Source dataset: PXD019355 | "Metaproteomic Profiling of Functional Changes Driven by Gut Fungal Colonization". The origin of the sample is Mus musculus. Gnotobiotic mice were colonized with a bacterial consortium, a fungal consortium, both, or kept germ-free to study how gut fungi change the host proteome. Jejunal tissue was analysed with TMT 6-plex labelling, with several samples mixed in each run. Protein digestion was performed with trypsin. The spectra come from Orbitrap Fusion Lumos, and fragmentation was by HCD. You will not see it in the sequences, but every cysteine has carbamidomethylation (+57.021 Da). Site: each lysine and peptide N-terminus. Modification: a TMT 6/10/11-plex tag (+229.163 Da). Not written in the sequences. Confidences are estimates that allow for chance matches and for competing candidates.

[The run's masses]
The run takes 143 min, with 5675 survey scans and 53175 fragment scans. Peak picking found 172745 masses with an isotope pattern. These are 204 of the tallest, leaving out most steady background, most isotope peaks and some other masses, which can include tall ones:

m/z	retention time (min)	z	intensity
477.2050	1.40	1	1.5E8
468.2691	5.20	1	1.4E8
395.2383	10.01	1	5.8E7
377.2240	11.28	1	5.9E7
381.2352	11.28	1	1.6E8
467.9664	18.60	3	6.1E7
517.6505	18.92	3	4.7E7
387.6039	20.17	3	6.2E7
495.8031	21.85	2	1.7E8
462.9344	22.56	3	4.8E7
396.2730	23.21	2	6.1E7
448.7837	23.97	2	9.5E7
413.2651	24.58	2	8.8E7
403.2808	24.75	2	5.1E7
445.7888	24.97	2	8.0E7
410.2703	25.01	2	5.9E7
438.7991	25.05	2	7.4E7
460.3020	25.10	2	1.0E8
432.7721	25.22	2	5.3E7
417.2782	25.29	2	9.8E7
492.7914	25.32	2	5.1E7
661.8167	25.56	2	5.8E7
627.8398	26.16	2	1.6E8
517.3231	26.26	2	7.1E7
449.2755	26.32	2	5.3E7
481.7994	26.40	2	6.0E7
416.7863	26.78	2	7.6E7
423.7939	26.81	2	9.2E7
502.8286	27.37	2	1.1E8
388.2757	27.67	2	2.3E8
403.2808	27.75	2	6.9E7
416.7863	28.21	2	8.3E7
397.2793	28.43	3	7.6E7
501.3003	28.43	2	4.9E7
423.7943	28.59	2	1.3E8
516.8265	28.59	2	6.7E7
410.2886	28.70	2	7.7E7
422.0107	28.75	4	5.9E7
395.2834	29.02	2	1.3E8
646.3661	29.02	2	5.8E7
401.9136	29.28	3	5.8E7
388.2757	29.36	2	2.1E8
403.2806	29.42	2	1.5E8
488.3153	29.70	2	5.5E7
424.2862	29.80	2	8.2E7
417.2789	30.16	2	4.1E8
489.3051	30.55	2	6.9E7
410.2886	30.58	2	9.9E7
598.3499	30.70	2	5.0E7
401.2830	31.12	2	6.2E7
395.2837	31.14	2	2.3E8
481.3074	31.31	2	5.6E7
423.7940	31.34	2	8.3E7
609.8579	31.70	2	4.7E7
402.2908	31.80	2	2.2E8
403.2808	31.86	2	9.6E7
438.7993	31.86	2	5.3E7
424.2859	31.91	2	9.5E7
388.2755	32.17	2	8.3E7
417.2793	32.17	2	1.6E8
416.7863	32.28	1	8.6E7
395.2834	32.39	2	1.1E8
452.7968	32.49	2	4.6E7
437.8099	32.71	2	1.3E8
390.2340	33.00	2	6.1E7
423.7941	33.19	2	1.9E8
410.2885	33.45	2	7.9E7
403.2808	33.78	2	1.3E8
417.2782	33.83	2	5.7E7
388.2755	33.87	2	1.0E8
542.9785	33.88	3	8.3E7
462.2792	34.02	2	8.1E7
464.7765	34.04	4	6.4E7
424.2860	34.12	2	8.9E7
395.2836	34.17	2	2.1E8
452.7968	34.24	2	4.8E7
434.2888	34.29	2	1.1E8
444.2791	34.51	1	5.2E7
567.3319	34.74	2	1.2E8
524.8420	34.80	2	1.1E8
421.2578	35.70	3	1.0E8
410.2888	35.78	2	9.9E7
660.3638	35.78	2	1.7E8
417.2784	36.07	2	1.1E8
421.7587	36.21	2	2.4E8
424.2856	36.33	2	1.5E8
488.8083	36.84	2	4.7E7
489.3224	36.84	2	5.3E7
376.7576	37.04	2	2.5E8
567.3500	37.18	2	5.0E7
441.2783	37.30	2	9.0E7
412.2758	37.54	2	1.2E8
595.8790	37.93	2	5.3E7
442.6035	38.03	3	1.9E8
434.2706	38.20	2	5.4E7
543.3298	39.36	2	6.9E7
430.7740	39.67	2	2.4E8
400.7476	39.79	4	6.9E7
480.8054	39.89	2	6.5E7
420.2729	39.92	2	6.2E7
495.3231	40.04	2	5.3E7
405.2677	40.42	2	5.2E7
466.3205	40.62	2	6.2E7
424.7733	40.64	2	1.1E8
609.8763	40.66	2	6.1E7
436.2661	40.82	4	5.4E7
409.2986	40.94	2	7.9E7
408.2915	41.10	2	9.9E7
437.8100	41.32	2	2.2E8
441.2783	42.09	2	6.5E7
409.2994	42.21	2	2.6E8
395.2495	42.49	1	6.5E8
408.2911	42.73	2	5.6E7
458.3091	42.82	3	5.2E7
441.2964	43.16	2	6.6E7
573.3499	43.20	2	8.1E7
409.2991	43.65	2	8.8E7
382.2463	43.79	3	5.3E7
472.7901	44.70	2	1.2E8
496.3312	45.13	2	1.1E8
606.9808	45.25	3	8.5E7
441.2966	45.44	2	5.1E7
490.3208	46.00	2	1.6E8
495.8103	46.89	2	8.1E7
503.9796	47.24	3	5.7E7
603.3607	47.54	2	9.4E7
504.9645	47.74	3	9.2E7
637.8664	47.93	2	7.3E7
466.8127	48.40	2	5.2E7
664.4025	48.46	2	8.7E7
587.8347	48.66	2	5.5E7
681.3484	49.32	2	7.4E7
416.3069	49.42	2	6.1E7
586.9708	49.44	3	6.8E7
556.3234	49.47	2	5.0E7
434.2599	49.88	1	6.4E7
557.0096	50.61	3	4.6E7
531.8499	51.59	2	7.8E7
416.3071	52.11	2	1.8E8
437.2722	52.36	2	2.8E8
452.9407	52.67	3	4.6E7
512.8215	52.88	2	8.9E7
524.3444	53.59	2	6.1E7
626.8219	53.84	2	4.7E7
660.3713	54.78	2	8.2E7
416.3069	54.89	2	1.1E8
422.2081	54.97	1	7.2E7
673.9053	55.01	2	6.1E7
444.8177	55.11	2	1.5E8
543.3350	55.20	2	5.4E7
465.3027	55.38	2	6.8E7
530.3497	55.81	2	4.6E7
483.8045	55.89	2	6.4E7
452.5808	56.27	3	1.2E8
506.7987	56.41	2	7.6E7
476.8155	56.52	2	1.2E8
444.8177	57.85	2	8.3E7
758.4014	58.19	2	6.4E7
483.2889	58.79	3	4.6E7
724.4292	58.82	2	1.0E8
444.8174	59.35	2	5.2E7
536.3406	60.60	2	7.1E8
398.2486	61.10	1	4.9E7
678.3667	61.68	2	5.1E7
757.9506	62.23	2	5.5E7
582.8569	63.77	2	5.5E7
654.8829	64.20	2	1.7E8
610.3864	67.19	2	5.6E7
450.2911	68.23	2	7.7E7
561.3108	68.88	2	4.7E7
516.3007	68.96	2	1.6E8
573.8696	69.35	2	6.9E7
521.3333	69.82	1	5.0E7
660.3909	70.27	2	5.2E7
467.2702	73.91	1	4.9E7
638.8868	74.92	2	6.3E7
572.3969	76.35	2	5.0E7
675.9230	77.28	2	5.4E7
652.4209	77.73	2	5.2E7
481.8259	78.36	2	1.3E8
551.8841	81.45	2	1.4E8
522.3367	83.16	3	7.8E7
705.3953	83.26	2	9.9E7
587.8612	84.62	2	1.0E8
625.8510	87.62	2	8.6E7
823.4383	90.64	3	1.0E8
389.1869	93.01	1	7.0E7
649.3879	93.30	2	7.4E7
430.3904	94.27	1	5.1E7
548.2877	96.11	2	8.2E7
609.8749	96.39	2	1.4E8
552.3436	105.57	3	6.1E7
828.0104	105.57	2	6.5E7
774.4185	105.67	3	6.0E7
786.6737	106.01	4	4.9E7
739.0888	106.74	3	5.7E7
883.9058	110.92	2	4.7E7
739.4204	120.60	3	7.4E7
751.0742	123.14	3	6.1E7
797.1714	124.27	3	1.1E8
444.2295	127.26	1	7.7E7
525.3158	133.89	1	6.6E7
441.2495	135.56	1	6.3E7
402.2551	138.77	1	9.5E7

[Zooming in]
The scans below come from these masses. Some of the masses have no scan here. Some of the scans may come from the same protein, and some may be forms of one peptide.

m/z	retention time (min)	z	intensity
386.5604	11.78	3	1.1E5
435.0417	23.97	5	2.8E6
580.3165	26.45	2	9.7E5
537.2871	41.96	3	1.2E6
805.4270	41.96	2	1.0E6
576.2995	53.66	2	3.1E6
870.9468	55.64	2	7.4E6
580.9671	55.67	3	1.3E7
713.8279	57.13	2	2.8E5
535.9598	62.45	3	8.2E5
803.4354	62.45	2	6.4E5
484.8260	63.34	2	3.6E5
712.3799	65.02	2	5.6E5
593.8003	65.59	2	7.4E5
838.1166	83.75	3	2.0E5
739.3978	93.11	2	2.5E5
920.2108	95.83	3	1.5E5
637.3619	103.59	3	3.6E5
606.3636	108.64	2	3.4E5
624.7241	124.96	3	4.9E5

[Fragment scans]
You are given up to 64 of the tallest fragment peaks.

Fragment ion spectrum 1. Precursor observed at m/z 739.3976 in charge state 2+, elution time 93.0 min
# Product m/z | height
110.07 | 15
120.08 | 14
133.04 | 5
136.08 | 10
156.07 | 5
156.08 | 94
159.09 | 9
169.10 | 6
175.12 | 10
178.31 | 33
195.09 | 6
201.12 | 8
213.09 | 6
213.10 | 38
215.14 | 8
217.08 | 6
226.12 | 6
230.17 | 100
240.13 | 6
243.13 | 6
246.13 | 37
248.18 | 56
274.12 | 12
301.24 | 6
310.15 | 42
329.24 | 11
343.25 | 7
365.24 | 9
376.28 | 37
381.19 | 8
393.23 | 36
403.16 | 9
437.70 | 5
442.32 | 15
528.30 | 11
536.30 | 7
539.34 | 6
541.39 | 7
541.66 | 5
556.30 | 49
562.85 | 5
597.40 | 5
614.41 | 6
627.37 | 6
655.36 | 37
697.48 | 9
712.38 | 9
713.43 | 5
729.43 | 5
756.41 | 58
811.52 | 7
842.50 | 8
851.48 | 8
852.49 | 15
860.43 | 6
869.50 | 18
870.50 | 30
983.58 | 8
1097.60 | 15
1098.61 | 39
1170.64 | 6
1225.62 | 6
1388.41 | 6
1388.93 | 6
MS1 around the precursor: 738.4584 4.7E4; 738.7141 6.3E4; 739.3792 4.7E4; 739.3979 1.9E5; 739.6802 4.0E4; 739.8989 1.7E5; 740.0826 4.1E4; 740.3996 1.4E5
Likeliest peptide: YYVTIIDAPGH, firm
Peak assignments: 156.08 is y1 | 213.10 is y2 | 310.15 is y3 | 381.19 is y4 | 393.23 is b1 | 556.30 is b2 | 655.36 is b3 | 756.41 is b4 | 869.50 is b5 | 1097.60 is b7 | 195.09 is y2-H2O | 851.48 is b5-H2O | 365.24 is a1 | 528.30 is a2 | 627.37 is a3 | 169.10 is int. AP | 201.12 is int. VT | 215.14 is int. TI | 226.12 is int. APG | 110.07 is imm H | 136.08 is imm Y | 230.17 is intact tag

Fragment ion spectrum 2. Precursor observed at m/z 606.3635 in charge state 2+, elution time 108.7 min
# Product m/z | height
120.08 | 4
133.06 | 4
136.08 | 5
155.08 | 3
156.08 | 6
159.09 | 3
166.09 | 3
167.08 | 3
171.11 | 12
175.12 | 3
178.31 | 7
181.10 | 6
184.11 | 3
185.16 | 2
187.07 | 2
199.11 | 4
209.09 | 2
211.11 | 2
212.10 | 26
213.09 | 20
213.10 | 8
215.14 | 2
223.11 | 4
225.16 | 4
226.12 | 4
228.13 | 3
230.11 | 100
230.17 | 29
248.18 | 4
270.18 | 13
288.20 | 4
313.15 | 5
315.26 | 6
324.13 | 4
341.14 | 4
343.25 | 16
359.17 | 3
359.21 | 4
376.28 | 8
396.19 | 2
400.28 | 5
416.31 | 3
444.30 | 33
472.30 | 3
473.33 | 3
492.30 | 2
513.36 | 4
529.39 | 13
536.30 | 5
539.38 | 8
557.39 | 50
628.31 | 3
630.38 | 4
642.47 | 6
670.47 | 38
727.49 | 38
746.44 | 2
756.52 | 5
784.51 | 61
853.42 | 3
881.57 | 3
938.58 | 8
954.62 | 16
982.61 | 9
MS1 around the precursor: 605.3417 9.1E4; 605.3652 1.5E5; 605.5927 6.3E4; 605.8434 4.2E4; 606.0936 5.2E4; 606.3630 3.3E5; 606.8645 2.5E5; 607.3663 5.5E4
Likeliest peptide: LTLLGGPTPN, firm
Peak assignments: 133.06 is y1 | 230.11 is y2 | 343.25 is b1 | 444.30 is b2 | 557.39 is b3 | 670.47 is b4 | 727.49 is b5 | 784.51 is b6 | 881.57 is b7 | 982.61 is b8 | 212.10 is y2-H2O | 213.09 is y2-NH3 | 313.15 is y3-H2O | 539.38 is b3-H2O | 315.26 is a1 | 416.31 is a2 | 529.39 is a3 | 642.47 is a4 | 756.52 is a6 | 954.62 is a8 | 155.08 is int. GP | 171.11 is int. LG | 181.10 is int. PT-H2O | 199.11 is int. PT | 215.14 is int. TL | 228.13 is int. LGG | 230.17 is intact tag

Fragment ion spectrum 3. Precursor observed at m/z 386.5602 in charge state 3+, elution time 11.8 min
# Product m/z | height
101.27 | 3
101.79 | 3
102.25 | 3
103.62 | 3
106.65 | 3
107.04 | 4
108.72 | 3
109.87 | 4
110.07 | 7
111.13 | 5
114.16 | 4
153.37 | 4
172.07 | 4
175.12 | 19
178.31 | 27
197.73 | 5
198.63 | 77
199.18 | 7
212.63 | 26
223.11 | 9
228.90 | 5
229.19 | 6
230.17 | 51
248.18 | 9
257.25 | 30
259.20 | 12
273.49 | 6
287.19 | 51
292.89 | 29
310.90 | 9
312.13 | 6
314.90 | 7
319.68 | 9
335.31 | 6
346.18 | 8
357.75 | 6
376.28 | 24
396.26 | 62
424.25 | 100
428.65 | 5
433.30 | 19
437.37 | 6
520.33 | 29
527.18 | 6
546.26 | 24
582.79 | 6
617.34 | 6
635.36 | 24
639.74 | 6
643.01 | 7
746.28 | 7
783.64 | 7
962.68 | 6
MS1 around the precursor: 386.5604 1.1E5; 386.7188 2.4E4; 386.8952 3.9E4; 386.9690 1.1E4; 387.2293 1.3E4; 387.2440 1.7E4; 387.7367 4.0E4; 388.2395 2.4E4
Likeliest peptide: GHVDSGK, firm
Peak assignments: 376.28 is y1 | 433.30 is y2 | 520.33 is y3 | 635.36 is y4 | 287.19 is b1 | 424.25 is b2 | 212.63 is b2^2 | 319.68 is b4^2 | 617.34 is y4-H2O | 259.20 is a1 | 396.26 is a2 | 110.07 is imm H | 230.17 is intact tag

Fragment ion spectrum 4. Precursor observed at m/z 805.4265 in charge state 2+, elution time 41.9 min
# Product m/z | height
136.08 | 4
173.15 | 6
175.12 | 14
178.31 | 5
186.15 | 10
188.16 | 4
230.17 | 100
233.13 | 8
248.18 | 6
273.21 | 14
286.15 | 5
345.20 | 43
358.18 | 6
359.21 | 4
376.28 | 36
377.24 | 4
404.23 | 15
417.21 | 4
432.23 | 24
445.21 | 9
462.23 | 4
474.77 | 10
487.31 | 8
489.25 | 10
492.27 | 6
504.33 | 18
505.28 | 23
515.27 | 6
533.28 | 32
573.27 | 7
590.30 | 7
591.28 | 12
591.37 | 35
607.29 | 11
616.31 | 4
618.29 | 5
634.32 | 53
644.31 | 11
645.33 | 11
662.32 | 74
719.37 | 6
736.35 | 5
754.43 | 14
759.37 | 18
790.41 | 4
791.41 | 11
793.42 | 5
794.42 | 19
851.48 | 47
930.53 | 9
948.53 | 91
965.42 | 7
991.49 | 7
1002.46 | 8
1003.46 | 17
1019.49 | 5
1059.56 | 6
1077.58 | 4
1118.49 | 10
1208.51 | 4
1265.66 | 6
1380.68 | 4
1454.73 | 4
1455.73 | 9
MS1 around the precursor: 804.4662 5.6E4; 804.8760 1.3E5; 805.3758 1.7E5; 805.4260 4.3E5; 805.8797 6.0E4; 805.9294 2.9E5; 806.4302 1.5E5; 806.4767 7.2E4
Likeliest peptide: DSTEPPYSQK, firm
Peak assignments: 376.28 is y1 | 504.33 is y2 | 591.37 is y3 | 754.43 is y4 | 851.48 is y5 | 948.53 is y6 | 474.77 is y6^2 | 1077.58 is y7 | 1265.66 is y9 | 345.20 is b1 | 432.23 is b2 | 533.28 is b3 | 662.32 is b4 | 759.37 is b5 | 1019.49 is b7 | 487.31 is y2-NH3 | 930.53 is y6-H2O | 1059.56 is y7-H2O | 515.27 is b3-H2O | 644.31 is b4-H2O | 404.23 is a2 | 505.28 is a3 | 634.32 is a4 | 991.49 is a7 | 358.18 is int. PPY | 445.21 is int. PPYS | 573.27 is int. PPYSQ | 136.08 is imm Y | 230.17 is intact tag

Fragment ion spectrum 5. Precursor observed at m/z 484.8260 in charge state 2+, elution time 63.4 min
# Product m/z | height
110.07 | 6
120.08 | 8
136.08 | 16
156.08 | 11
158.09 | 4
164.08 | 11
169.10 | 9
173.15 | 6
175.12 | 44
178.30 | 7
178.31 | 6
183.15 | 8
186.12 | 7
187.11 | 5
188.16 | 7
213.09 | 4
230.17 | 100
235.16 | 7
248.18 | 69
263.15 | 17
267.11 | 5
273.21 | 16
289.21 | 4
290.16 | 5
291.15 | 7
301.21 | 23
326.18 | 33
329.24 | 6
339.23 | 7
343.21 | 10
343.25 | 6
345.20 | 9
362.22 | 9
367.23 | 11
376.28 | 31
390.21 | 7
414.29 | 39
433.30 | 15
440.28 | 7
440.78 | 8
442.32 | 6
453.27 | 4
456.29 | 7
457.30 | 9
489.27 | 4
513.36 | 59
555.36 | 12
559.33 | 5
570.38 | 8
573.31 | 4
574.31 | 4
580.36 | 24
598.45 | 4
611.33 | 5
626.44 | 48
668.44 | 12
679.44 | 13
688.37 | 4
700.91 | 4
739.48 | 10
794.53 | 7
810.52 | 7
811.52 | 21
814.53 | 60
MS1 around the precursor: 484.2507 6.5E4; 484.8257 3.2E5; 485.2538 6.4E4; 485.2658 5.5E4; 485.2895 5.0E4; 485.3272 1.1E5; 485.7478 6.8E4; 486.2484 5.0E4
Likeliest peptide: ALVLPAR, good
Peak assignments: 175.12 is y1 | 343.21 is y3 | 456.29 is y4 | 555.36 is y5 | 668.44 is y6 | 301.21 is b1 | 414.29 is b2 | 513.36 is b3 | 626.44 is b4 | 794.53 is b6 | 158.09 is y1-NH3 | 326.18 is y3-NH3 | 273.21 is a1 | 598.45 is a4 | 230.17 is intact tag

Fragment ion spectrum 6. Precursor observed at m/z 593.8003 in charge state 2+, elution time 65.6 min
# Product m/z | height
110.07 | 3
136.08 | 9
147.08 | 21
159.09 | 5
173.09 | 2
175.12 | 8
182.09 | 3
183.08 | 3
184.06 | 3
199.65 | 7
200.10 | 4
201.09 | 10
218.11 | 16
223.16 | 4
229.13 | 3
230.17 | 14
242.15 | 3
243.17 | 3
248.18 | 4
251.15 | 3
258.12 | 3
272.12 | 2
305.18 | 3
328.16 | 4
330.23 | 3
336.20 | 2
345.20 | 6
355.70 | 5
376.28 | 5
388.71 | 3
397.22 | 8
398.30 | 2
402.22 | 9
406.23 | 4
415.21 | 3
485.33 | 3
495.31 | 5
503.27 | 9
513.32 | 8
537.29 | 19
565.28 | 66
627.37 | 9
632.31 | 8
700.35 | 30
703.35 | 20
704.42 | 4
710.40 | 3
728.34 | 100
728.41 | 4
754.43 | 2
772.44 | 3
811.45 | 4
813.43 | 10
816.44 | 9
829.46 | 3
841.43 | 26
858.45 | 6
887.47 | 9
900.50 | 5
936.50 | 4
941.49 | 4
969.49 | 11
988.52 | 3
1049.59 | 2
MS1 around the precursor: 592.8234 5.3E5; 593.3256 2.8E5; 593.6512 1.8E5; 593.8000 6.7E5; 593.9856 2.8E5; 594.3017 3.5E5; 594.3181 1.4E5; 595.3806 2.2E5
Likeliest peptide: DGYYIQAQ, firm
Peak assignments: 147.08 is y1 | 218.11 is y2 | 345.20 is b1 | 402.22 is b2 | 565.28 is b3 | 728.34 is b4 | 841.43 is b5 | 969.49 is b6 | 200.10 is y2-H2O | 201.09 is y2-NH3 | 328.16 is y3-H2O | 537.29 is a3 | 700.35 is a4 | 813.43 is a5 | 941.49 is a6 | 242.15 is int. IQ | 136.08 is imm Y | 230.17 is intact tag

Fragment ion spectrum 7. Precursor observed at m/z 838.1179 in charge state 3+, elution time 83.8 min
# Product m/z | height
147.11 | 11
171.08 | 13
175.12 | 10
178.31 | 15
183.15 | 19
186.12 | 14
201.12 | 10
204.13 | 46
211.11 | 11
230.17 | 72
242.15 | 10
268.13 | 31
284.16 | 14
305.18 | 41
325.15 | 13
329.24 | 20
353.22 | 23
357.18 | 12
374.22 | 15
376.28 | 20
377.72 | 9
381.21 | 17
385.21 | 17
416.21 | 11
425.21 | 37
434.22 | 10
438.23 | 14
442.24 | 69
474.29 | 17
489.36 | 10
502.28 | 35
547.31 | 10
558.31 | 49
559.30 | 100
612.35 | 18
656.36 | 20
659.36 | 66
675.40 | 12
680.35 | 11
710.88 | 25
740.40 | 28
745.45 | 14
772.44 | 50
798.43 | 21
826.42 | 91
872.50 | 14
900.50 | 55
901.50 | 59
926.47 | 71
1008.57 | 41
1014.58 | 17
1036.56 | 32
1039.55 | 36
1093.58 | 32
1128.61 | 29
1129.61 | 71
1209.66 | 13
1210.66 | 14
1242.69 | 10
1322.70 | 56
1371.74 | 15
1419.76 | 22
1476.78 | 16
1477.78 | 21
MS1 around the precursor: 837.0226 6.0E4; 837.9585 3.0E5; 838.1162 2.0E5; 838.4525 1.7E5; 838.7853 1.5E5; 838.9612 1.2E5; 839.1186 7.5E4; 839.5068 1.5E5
Likeliest peptide: GSQGPP[+15.9949]GPIGPP[+15.9949]GLIGEQGIP[+15.9949]GPR, fair
Peak assignments: 175.12 is y1 | 442.24 is y4 | 612.35 is y6 | 740.40 is y7 | 926.47 is y9 | 1039.55 is y10 | 1209.66 is y12 | 1322.70 is y13 | 1419.76 is y14 | 1476.78 is y15 | 374.22 is b2 | 502.28 is b3 | 559.30 is b4 | 656.36 is b5 | 826.42 is b7 | 1036.56 is b9 | 1093.58 is b10 | 425.21 is y4-NH3 | 474.29 is a3 | 798.43 is a7 | 1008.57 is a9 | 268.13 is int. GPP[+15.9949] | 284.16 is int. P[+15.9949]GL | 325.15 is int. GPP[+15.9949]G | 381.21 is int. P[+15.9949]GPI | 438.23 is int. P[+15.9949]GPIG | 230.17 is intact tag | 1210.66 is y12 M+1 | 1477.78 is y15 M+1

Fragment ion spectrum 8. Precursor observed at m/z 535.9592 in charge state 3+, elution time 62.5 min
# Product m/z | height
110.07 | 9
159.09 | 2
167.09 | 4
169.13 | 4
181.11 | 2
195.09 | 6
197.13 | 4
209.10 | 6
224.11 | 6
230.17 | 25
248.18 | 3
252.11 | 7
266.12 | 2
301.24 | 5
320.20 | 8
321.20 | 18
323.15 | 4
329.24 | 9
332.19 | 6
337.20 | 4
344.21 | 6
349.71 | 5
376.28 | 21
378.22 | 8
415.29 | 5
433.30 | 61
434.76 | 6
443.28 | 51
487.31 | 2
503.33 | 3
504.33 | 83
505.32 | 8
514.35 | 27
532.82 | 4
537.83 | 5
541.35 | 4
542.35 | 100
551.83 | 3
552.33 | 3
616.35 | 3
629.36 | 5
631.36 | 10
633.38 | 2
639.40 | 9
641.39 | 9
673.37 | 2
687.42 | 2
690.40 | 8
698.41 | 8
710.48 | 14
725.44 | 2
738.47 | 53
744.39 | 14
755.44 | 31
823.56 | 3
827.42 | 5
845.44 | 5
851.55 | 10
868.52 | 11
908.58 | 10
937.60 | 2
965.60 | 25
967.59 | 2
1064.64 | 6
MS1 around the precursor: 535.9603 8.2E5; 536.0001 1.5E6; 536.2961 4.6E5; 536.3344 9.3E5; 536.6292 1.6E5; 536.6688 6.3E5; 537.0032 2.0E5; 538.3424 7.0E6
Likeliest peptide: NVWDTAGQEK, firm
Peak assignments: 376.28 is y1 | 505.32 is y2 | 633.38 is y3 | 690.40 is y4 | 344.21 is b1 | 443.28 is b2 | 629.36 is b3 | 744.39 is b4 | 845.44 is b5 | 487.31 is y2-H2O | 616.35 is y3-NH3 | 673.37 is y4-NH3 | 827.42 is b5-H2O | 415.29 is a2 | 159.09 is imm W | 230.17 is intact tag

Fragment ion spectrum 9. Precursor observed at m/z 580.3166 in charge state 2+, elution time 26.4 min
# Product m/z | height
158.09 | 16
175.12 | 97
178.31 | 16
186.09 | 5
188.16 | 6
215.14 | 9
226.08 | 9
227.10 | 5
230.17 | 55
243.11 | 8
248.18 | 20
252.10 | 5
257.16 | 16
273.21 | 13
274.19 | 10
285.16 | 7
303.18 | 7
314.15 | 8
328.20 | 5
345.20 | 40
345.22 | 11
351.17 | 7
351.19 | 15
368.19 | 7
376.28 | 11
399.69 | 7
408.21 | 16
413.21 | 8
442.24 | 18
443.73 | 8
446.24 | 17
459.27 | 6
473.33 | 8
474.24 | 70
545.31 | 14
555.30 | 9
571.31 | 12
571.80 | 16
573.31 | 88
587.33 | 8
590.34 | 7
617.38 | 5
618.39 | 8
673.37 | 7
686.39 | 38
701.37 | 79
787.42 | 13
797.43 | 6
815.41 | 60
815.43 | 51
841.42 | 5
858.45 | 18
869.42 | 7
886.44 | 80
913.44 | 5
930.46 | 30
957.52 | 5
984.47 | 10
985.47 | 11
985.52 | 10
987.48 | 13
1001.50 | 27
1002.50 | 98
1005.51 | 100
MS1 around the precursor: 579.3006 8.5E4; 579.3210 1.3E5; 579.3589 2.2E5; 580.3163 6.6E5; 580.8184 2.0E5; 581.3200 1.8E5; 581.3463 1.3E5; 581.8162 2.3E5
Likeliest peptide: DEVQNAVR, firm
Peak assignments: 175.12 is y1 | 274.19 is y2 | 345.22 is y3 | 459.27 is y4 | 587.33 is y5 | 686.39 is y6 | 815.43 is y7 | 345.20 is b1 | 474.24 is b2 | 573.31 is b3 | 701.37 is b4 | 815.41 is b5 | 886.44 is b6 | 985.52 is b7 | 158.09 is y1-NH3 | 257.16 is y2-NH3 | 328.20 is y3-NH3 | 442.24 is y4-NH3 | 797.43 is y7-H2O | 555.30 is b3-H2O | 869.42 is b6-NH3 | 446.24 is a2 | 545.31 is a3 | 673.37 is a4 | 787.42 is a5 | 858.45 is a6 | 957.52 is a7 | 571.31 is parent-H2O^2 | 571.80 is parent-NH3^2 | 186.09 is int. NA | 243.11 is int. QN | 285.16 is int. NAV | 314.15 is int. QNA | 413.21 is int. VQNA | 230.17 is intact tag

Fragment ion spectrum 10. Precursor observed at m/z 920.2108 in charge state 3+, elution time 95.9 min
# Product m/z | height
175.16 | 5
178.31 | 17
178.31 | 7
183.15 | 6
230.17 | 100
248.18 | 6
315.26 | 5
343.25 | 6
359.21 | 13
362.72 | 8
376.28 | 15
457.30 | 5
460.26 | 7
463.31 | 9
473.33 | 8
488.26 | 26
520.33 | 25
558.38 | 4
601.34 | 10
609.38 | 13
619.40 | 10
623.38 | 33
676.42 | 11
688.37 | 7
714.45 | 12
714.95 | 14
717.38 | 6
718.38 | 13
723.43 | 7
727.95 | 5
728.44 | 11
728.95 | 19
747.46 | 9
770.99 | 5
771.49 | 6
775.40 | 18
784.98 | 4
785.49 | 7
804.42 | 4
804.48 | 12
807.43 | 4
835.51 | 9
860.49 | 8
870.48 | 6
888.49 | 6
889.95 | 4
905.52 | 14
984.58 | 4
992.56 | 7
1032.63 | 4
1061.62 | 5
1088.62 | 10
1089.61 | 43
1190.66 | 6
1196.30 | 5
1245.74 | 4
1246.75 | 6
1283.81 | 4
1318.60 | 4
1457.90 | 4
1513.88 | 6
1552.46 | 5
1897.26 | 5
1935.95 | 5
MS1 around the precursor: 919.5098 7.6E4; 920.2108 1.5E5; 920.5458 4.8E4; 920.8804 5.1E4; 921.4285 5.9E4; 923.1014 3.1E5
Likeliest peptide: EELSSLKPILTPSTGAGVGSK, firm
Peak assignments: 376.28 is y1 | 463.31 is y2 | 520.33 is y3 | 619.40 is y4 | 676.42 is y5 | 747.46 is y6 | 804.48 is y7 | 905.52 is y8 | 992.56 is y9 | 1089.61 is y10 | 1190.66 is y11 | 1513.88 is y14 | 359.21 is b1 | 488.26 is b2 | 601.34 is b3 | 688.37 is b4 | 775.40 is b5 | 888.49 is b6 | 1245.74 is b7 | 623.38 is b7^2 | 728.44 is b9^2 | 784.98 is b10^2 | 835.51 is b11^2 | 870.48 is b6-H2O | 460.26 is a2 | 860.49 is a6 | 558.38 is int. SLK | 230.17 is intact tag | 785.49 is b10^2 M+1 | 1246.75 is b7 M+1

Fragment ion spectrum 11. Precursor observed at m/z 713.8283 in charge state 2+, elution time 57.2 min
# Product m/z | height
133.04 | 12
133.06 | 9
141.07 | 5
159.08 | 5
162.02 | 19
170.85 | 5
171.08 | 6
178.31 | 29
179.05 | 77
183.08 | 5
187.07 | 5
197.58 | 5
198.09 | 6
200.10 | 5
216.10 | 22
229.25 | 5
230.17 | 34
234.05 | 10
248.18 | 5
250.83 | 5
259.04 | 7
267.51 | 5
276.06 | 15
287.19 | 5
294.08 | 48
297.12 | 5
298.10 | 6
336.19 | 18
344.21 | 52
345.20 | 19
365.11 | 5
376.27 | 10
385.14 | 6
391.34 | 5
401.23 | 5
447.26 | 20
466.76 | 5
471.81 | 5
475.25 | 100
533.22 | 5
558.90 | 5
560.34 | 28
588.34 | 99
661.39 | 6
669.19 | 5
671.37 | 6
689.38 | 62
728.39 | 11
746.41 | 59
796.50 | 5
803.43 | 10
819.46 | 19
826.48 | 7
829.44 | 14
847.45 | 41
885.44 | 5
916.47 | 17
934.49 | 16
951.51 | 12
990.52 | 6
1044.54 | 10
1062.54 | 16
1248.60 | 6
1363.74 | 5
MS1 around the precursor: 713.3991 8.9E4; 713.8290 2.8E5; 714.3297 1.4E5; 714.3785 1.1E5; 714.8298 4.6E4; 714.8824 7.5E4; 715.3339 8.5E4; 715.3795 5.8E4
Likeliest peptide: NMITGTSQADC, firm
Peak assignments: 179.05 is y1 | 294.08 is y2 | 365.11 is y3 | 344.21 is b1 | 475.25 is b2 | 588.34 is b3 | 689.38 is b4 | 746.41 is b5 | 847.45 is b6 | 934.49 is b7 | 1062.54 is b8 | 1248.60 is b10 | 276.06 is y2-H2O | 671.37 is b4-H2O | 728.39 is b5-H2O | 829.44 is b6-H2O | 916.47 is b7-H2O | 1044.54 is b8-H2O | 447.26 is a2 | 560.34 is a3 | 661.39 is a4 | 819.46 is a6 | 141.07 is int. TG-H2O | 159.08 is int. TG | 187.07 is int. AD | 198.09 is int. SQ-H2O | 200.10 is int. QA | 216.10 is int. SQ | 133.04 is imm C(cam) | 230.17 is intact tag

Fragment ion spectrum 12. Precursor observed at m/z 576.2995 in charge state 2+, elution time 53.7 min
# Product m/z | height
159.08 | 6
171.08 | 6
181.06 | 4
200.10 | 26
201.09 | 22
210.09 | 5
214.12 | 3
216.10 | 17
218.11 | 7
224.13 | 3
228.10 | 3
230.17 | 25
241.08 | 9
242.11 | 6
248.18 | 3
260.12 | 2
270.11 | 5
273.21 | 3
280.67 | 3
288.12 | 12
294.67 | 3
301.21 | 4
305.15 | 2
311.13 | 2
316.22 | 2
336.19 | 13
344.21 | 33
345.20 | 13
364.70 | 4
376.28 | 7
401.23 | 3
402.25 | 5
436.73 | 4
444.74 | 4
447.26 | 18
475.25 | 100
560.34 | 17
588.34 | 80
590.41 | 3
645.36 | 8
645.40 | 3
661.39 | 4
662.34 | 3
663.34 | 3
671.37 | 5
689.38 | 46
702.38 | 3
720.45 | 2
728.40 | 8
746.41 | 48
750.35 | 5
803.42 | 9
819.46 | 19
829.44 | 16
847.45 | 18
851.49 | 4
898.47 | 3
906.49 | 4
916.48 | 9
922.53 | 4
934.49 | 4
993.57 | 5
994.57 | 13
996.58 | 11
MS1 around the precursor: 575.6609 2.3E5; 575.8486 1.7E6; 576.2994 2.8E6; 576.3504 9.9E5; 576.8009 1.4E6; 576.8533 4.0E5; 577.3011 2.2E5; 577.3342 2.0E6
Against scan 11, this peptide measures about 275.06 Da lighter. Recurring here: scan 11's b1, b2, b3, b4, b5, b6 and b7.
Likeliest peptide: NMITGTSQA, firm
Peak assignments: 218.11 is y2 | 305.15 is y3 | 344.21 is b1 | 475.25 is b2 | 588.34 is b3 | 689.38 is b4 | 746.41 is b5 | 847.45 is b6 | 934.49 is b7 | 200.10 is y2-H2O | 201.09 is y2-NH3 | 288.12 is y3-NH3 | 671.37 is b4-H2O | 728.40 is b5-H2O | 829.44 is b6-H2O | 916.48 is b7-H2O | 316.22 is a1 | 447.26 is a2 | 560.34 is a3 | 661.39 is a4 | 819.46 is a6 | 906.49 is a7 | 159.08 is int. TG | 216.10 is int. SQ | 242.11 is int. TGT-H2O | 260.12 is int. TGT | 230.17 is intact tag

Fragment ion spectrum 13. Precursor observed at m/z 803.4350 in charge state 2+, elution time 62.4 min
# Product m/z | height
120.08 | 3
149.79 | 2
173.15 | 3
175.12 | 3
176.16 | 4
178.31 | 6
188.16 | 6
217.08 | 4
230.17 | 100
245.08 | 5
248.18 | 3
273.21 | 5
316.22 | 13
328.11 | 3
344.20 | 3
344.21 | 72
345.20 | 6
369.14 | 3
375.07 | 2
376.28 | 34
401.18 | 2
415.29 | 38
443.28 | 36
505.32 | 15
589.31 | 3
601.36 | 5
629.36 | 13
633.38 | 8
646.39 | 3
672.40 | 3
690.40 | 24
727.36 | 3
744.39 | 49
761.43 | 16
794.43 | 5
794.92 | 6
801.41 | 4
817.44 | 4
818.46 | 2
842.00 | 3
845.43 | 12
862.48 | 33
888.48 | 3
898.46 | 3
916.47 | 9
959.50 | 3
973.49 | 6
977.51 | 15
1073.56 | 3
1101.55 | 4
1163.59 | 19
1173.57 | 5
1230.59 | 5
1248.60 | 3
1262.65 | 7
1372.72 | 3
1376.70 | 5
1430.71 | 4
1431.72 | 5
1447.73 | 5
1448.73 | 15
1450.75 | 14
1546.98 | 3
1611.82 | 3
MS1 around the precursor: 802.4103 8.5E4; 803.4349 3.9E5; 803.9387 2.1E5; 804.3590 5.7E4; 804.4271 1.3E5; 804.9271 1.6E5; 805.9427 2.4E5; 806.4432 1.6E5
Same neutral mass as scan 8, at another charge and at about the same time. The peaks in common include scan 8's b2, b3, b4, b5, y1, y2, y3 and y4.
Likeliest peptide: NVWDTAGQEK, firm
Peak assignments: 376.28 is y1 | 505.32 is y2 | 633.38 is y3 | 690.40 is y4 | 761.43 is y5 | 862.48 is y6 | 977.51 is y7 | 1163.59 is y8 | 1262.65 is y9 | 344.21 is b1 | 443.28 is b2 | 629.36 is b3 | 744.39 is b4 | 845.43 is b5 | 916.47 is b6 | 973.49 is b7 | 1101.55 is b8 | 1230.59 is b9 | 959.50 is y7-H2O | 727.36 is b4-NH3 | 898.46 is b6-H2O | 316.22 is a1 | 415.29 is a2 | 601.36 is a3 | 817.44 is a5 | 888.48 is a6 | 1073.56 is a8 | 794.43 is parent-H2O^2 | 794.92 is parent-NH3^2 | 217.08 is int. DT | 401.18 is int. VWD | 230.17 is intact tag

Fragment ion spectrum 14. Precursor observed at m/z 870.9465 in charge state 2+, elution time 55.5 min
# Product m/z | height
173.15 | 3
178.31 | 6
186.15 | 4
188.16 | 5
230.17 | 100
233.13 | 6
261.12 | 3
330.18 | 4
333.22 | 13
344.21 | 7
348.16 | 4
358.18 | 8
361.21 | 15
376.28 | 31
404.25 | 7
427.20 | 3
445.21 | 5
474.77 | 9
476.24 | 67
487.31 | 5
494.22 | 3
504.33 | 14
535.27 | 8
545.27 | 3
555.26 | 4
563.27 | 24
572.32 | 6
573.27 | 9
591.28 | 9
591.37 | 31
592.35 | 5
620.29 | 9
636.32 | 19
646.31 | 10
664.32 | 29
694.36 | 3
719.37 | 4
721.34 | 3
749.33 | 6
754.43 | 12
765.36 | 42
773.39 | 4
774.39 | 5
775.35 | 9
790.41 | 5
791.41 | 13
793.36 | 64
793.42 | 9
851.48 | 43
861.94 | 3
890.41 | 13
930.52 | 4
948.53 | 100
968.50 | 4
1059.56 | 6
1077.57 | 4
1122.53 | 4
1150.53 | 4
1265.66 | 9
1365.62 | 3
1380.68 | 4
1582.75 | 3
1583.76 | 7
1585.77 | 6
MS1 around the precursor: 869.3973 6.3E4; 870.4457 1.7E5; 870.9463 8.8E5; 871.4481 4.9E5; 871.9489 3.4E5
Against scan 4, this peptide measures about 131.04 Da heavier. The peaks in common include scan 4's y2, y3, y4, y5, y6, y6^2, y7 and y9. Shifted by that mass: scan 4's b1 to 476.24 (b2 here), b2 to 563.27 (b3 here), b3 to 664.32 (b4 here), b4 to 793.36 (b5 here), b5 to 890.41 (b6 here).
Likeliest peptide: MDSTEPPYSQK, firm
Peak assignments: 376.28 is y1 | 504.33 is y2 | 591.37 is y3 | 754.43 is y4 | 851.48 is y5 | 948.53 is y6 | 474.77 is y6^2 | 1077.57 is y7 | 1265.66 is y9 | 1380.68 is y10 | 361.21 is b1 | 476.24 is b2 | 563.27 is b3 | 664.32 is b4 | 793.36 is b5 | 890.41 is b6 | 1150.53 is b8 | 1365.62 is b10 | 487.31 is y2-NH3 | 930.52 is y6-H2O | 1059.56 is y7-H2O | 646.31 is b4-H2O | 775.35 is b5-H2O | 333.22 is a1 | 535.27 is a3 | 636.32 is a4 | 765.36 is a5 | 1122.53 is a8 | 861.94 is parent-H2O^2 | 233.13 is int. PY-CO | 261.12 is int. PY | 348.16 is int. PYS | 358.18 is int. PPY | 445.21 is int. PPYS | 573.27 is int. PPYSQ | 230.17 is intact tag

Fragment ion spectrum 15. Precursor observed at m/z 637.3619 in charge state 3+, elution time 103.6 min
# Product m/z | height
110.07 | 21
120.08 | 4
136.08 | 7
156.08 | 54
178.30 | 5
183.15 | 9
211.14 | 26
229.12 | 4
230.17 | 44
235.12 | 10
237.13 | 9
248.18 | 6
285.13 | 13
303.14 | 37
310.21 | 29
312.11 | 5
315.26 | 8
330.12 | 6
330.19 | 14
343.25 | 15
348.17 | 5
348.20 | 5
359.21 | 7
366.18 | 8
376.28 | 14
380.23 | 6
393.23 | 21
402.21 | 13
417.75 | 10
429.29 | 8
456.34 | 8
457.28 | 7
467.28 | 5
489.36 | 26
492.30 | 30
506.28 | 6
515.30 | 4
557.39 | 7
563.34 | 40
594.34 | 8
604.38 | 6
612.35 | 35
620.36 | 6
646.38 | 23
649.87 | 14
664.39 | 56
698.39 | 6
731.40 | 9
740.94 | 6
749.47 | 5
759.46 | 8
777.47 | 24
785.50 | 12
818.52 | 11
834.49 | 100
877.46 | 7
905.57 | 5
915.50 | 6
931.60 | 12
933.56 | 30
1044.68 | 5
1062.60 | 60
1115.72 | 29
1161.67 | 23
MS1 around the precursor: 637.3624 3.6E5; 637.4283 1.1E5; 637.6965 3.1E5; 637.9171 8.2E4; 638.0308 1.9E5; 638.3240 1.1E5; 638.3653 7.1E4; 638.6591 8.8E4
Likeliest peptide: YVATLGVEVHPLVFH, firm
Peak assignments: 156.08 is y1 | 303.14 is y2 | 402.21 is y3 | 515.30 is y4 | 612.35 is y5 | 393.23 is b1 | 492.30 is b2 | 563.34 is b3 | 664.39 is b4 | 777.47 is b5 | 834.49 is b6 | 933.56 is b7 | 1062.60 is b8 | 1161.67 is b9 | 649.87 is b10^2 | 698.39 is b11^2 | 285.13 is y2-H2O | 646.38 is b4-H2O | 759.46 is b5-H2O | 749.47 is a5 | 905.57 is a7 | 183.15 is int. PL-CO | 211.14 is int. PL | 229.12 is int. VE | 235.12 is int. HP | 237.13 is int. VH | 310.21 is int. PLV | 348.17 is int. EVH-H2O | 348.20 is int. HPL | 366.18 is int. EVH | 457.28 is int. PLVF | 110.07 is imm H | 120.08 is imm F | 136.08 is imm Y | 230.17 is intact tag

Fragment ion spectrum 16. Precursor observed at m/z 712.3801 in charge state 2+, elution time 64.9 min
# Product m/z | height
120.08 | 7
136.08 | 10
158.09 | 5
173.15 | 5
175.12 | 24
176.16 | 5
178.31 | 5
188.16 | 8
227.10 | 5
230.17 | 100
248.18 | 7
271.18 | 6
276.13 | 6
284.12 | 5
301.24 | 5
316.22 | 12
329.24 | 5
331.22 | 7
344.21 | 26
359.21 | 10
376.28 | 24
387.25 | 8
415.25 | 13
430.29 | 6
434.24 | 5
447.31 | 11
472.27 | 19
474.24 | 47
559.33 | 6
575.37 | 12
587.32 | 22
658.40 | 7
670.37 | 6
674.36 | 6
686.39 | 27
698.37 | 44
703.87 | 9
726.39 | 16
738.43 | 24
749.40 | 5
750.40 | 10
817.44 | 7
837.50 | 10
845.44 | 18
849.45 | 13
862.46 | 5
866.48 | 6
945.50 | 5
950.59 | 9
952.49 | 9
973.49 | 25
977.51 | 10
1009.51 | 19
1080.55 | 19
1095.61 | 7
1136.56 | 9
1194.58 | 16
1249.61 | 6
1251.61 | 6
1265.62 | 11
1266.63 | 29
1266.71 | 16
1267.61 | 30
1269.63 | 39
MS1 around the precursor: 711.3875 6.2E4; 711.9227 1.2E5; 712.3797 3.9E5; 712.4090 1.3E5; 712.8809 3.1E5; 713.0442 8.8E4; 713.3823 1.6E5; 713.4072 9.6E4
Likeliest peptide: NAGPEFQYIR, firm
Peak assignments: 175.12 is y1 | 726.39 is y5 | 952.49 is y7 | 1009.51 is y8 | 1080.55 is y9 | 344.21 is b1 | 415.25 is b2 | 472.27 is b3 | 698.37 is b5 | 845.44 is b6 | 973.49 is b7 | 1136.56 is b8 | 158.09 is y1-NH3 | 271.18 is y2-NH3 | 434.24 is y3-NH3 | 316.22 is a1 | 387.25 is a2 | 670.37 is a5 | 817.44 is a6 | 945.50 is a7 | 703.87 is parent-NH3^2 | 284.12 is int. GPE | 120.08 is imm F | 136.08 is imm Y | 230.17 is intact tag
Probably mixed in: EDLVYQAK (2+), giving 376.28 is y1 | 447.31 is y2 | 474.24 is b2 | 575.37 is y3 | 587.32 is b3 | 686.39 is b4 | 738.43 is y4 | 837.50 is y5 | 849.45 is b5 | 950.59 is y6 | 977.51 is b6

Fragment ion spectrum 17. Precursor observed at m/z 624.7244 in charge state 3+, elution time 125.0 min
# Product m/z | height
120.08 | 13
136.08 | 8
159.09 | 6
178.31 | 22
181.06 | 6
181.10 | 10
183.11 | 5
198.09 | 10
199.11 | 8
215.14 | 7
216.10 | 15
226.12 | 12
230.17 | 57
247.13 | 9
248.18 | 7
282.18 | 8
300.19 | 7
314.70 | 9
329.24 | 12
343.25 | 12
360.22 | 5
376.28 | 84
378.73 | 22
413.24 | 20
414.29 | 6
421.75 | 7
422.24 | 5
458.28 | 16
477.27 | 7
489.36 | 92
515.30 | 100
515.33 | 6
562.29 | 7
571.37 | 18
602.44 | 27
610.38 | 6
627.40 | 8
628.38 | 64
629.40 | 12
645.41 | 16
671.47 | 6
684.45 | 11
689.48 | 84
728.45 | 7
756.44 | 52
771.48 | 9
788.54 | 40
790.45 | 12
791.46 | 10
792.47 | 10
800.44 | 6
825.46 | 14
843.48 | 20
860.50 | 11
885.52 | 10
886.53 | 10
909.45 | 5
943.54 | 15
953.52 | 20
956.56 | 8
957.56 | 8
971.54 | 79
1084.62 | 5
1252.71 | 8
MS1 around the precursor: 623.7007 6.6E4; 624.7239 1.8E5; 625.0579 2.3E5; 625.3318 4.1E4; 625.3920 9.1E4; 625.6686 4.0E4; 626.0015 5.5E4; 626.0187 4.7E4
Likeliest peptide: IGDLQSQIVSLLK, firm
Peak assignments: 376.28 is y1 | 489.36 is y2 | 602.44 is y3 | 689.48 is y4 | 788.54 is y5 | 343.25 is b1 | 515.30 is b3 | 628.38 is b4 | 756.44 is b5 | 843.48 is b6 | 971.54 is b7 | 1084.62 is b8 | 671.47 is y4-H2O | 610.38 is b4-H2O | 825.46 is b6-H2O | 953.52 is b7-H2O | 1252.71 is b10-H2O | 728.45 is a5 | 943.54 is a7 | 198.09 is int. QS-H2O | 216.10 is int. QS | 282.18 is int. IVS-H2O | 300.19 is int. IVS | 230.17 is intact tag

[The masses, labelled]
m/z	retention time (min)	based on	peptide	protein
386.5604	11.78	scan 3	GHVDSGK	Eef1a1 (or a close relative)
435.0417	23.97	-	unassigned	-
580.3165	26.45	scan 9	DEVQNAVR	Col6a3
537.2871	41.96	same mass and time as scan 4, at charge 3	DSTEPPYSQK	Eef1a1
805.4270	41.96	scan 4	DSTEPPYSQK	Eef1a1
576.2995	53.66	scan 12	NMITGTSQA	Eef1a1 (or a close relative)
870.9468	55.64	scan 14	MDSTEPPYSQK	Eef1a1
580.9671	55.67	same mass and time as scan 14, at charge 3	MDSTEPPYSQK	Eef1a1
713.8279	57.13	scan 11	NMITGTSQADC	Eef1a1 (or a close relative)
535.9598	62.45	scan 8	NVWDTAGQEK	Ran (or a close relative)
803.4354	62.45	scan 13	NVWDTAGQEK	Ran (or a close relative)
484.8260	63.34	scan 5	ALVLPAR	Col6a3
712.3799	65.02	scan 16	NAGPEFQYIR	Col6a3
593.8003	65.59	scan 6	DGYYIQAQ	Ran (or a close relative)
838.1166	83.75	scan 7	GSQGPP[+15.9949]GPIGPP[+15.9949]GLIGEQGIP[+15.9949]GPR (uncertain)	Col6a3, if the peptide is right
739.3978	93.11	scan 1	YYVTIIDAPGH	Eef1a1
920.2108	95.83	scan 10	EELSSLKPILTPSTGAGVGSK	Col6a3
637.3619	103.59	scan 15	YVATLGVEVHPLVFH	Ran
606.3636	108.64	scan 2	LTLLGGPTPN	Col6a3
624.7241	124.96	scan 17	IGDLQSQIVSLLK	Col6a3

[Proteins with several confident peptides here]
- Scans 1, 3, 4, 11, 12 and 14: 6 peptides of Elongation factor 1-alpha 1 (Eef1a1, P10126). These scans cover residues 14-20, 85-95, 101-111 and 155-165 of its 462 residues. 3 of the peptides could also come from a close relative.
- Scans 2, 5, 9, 10, 16 and 17: 6 peptides of Collagen, type VI, alpha 3 (Col6a3, J3QQ16). These scans cover residues 394-406, 488-497, 601-621, 633-642, 683-690 and 1955-1961 of its 2677 residues. Scan 7 may belong here too.
- Scans 6, 8, 13 and 15: 3 peptides of GTP-binding nuclear protein Ran (Ran, P62827). These scans cover residues 39-53, 62-71 and 77-84 of its 216 residues. 2 of the peptides could also come from a close relative.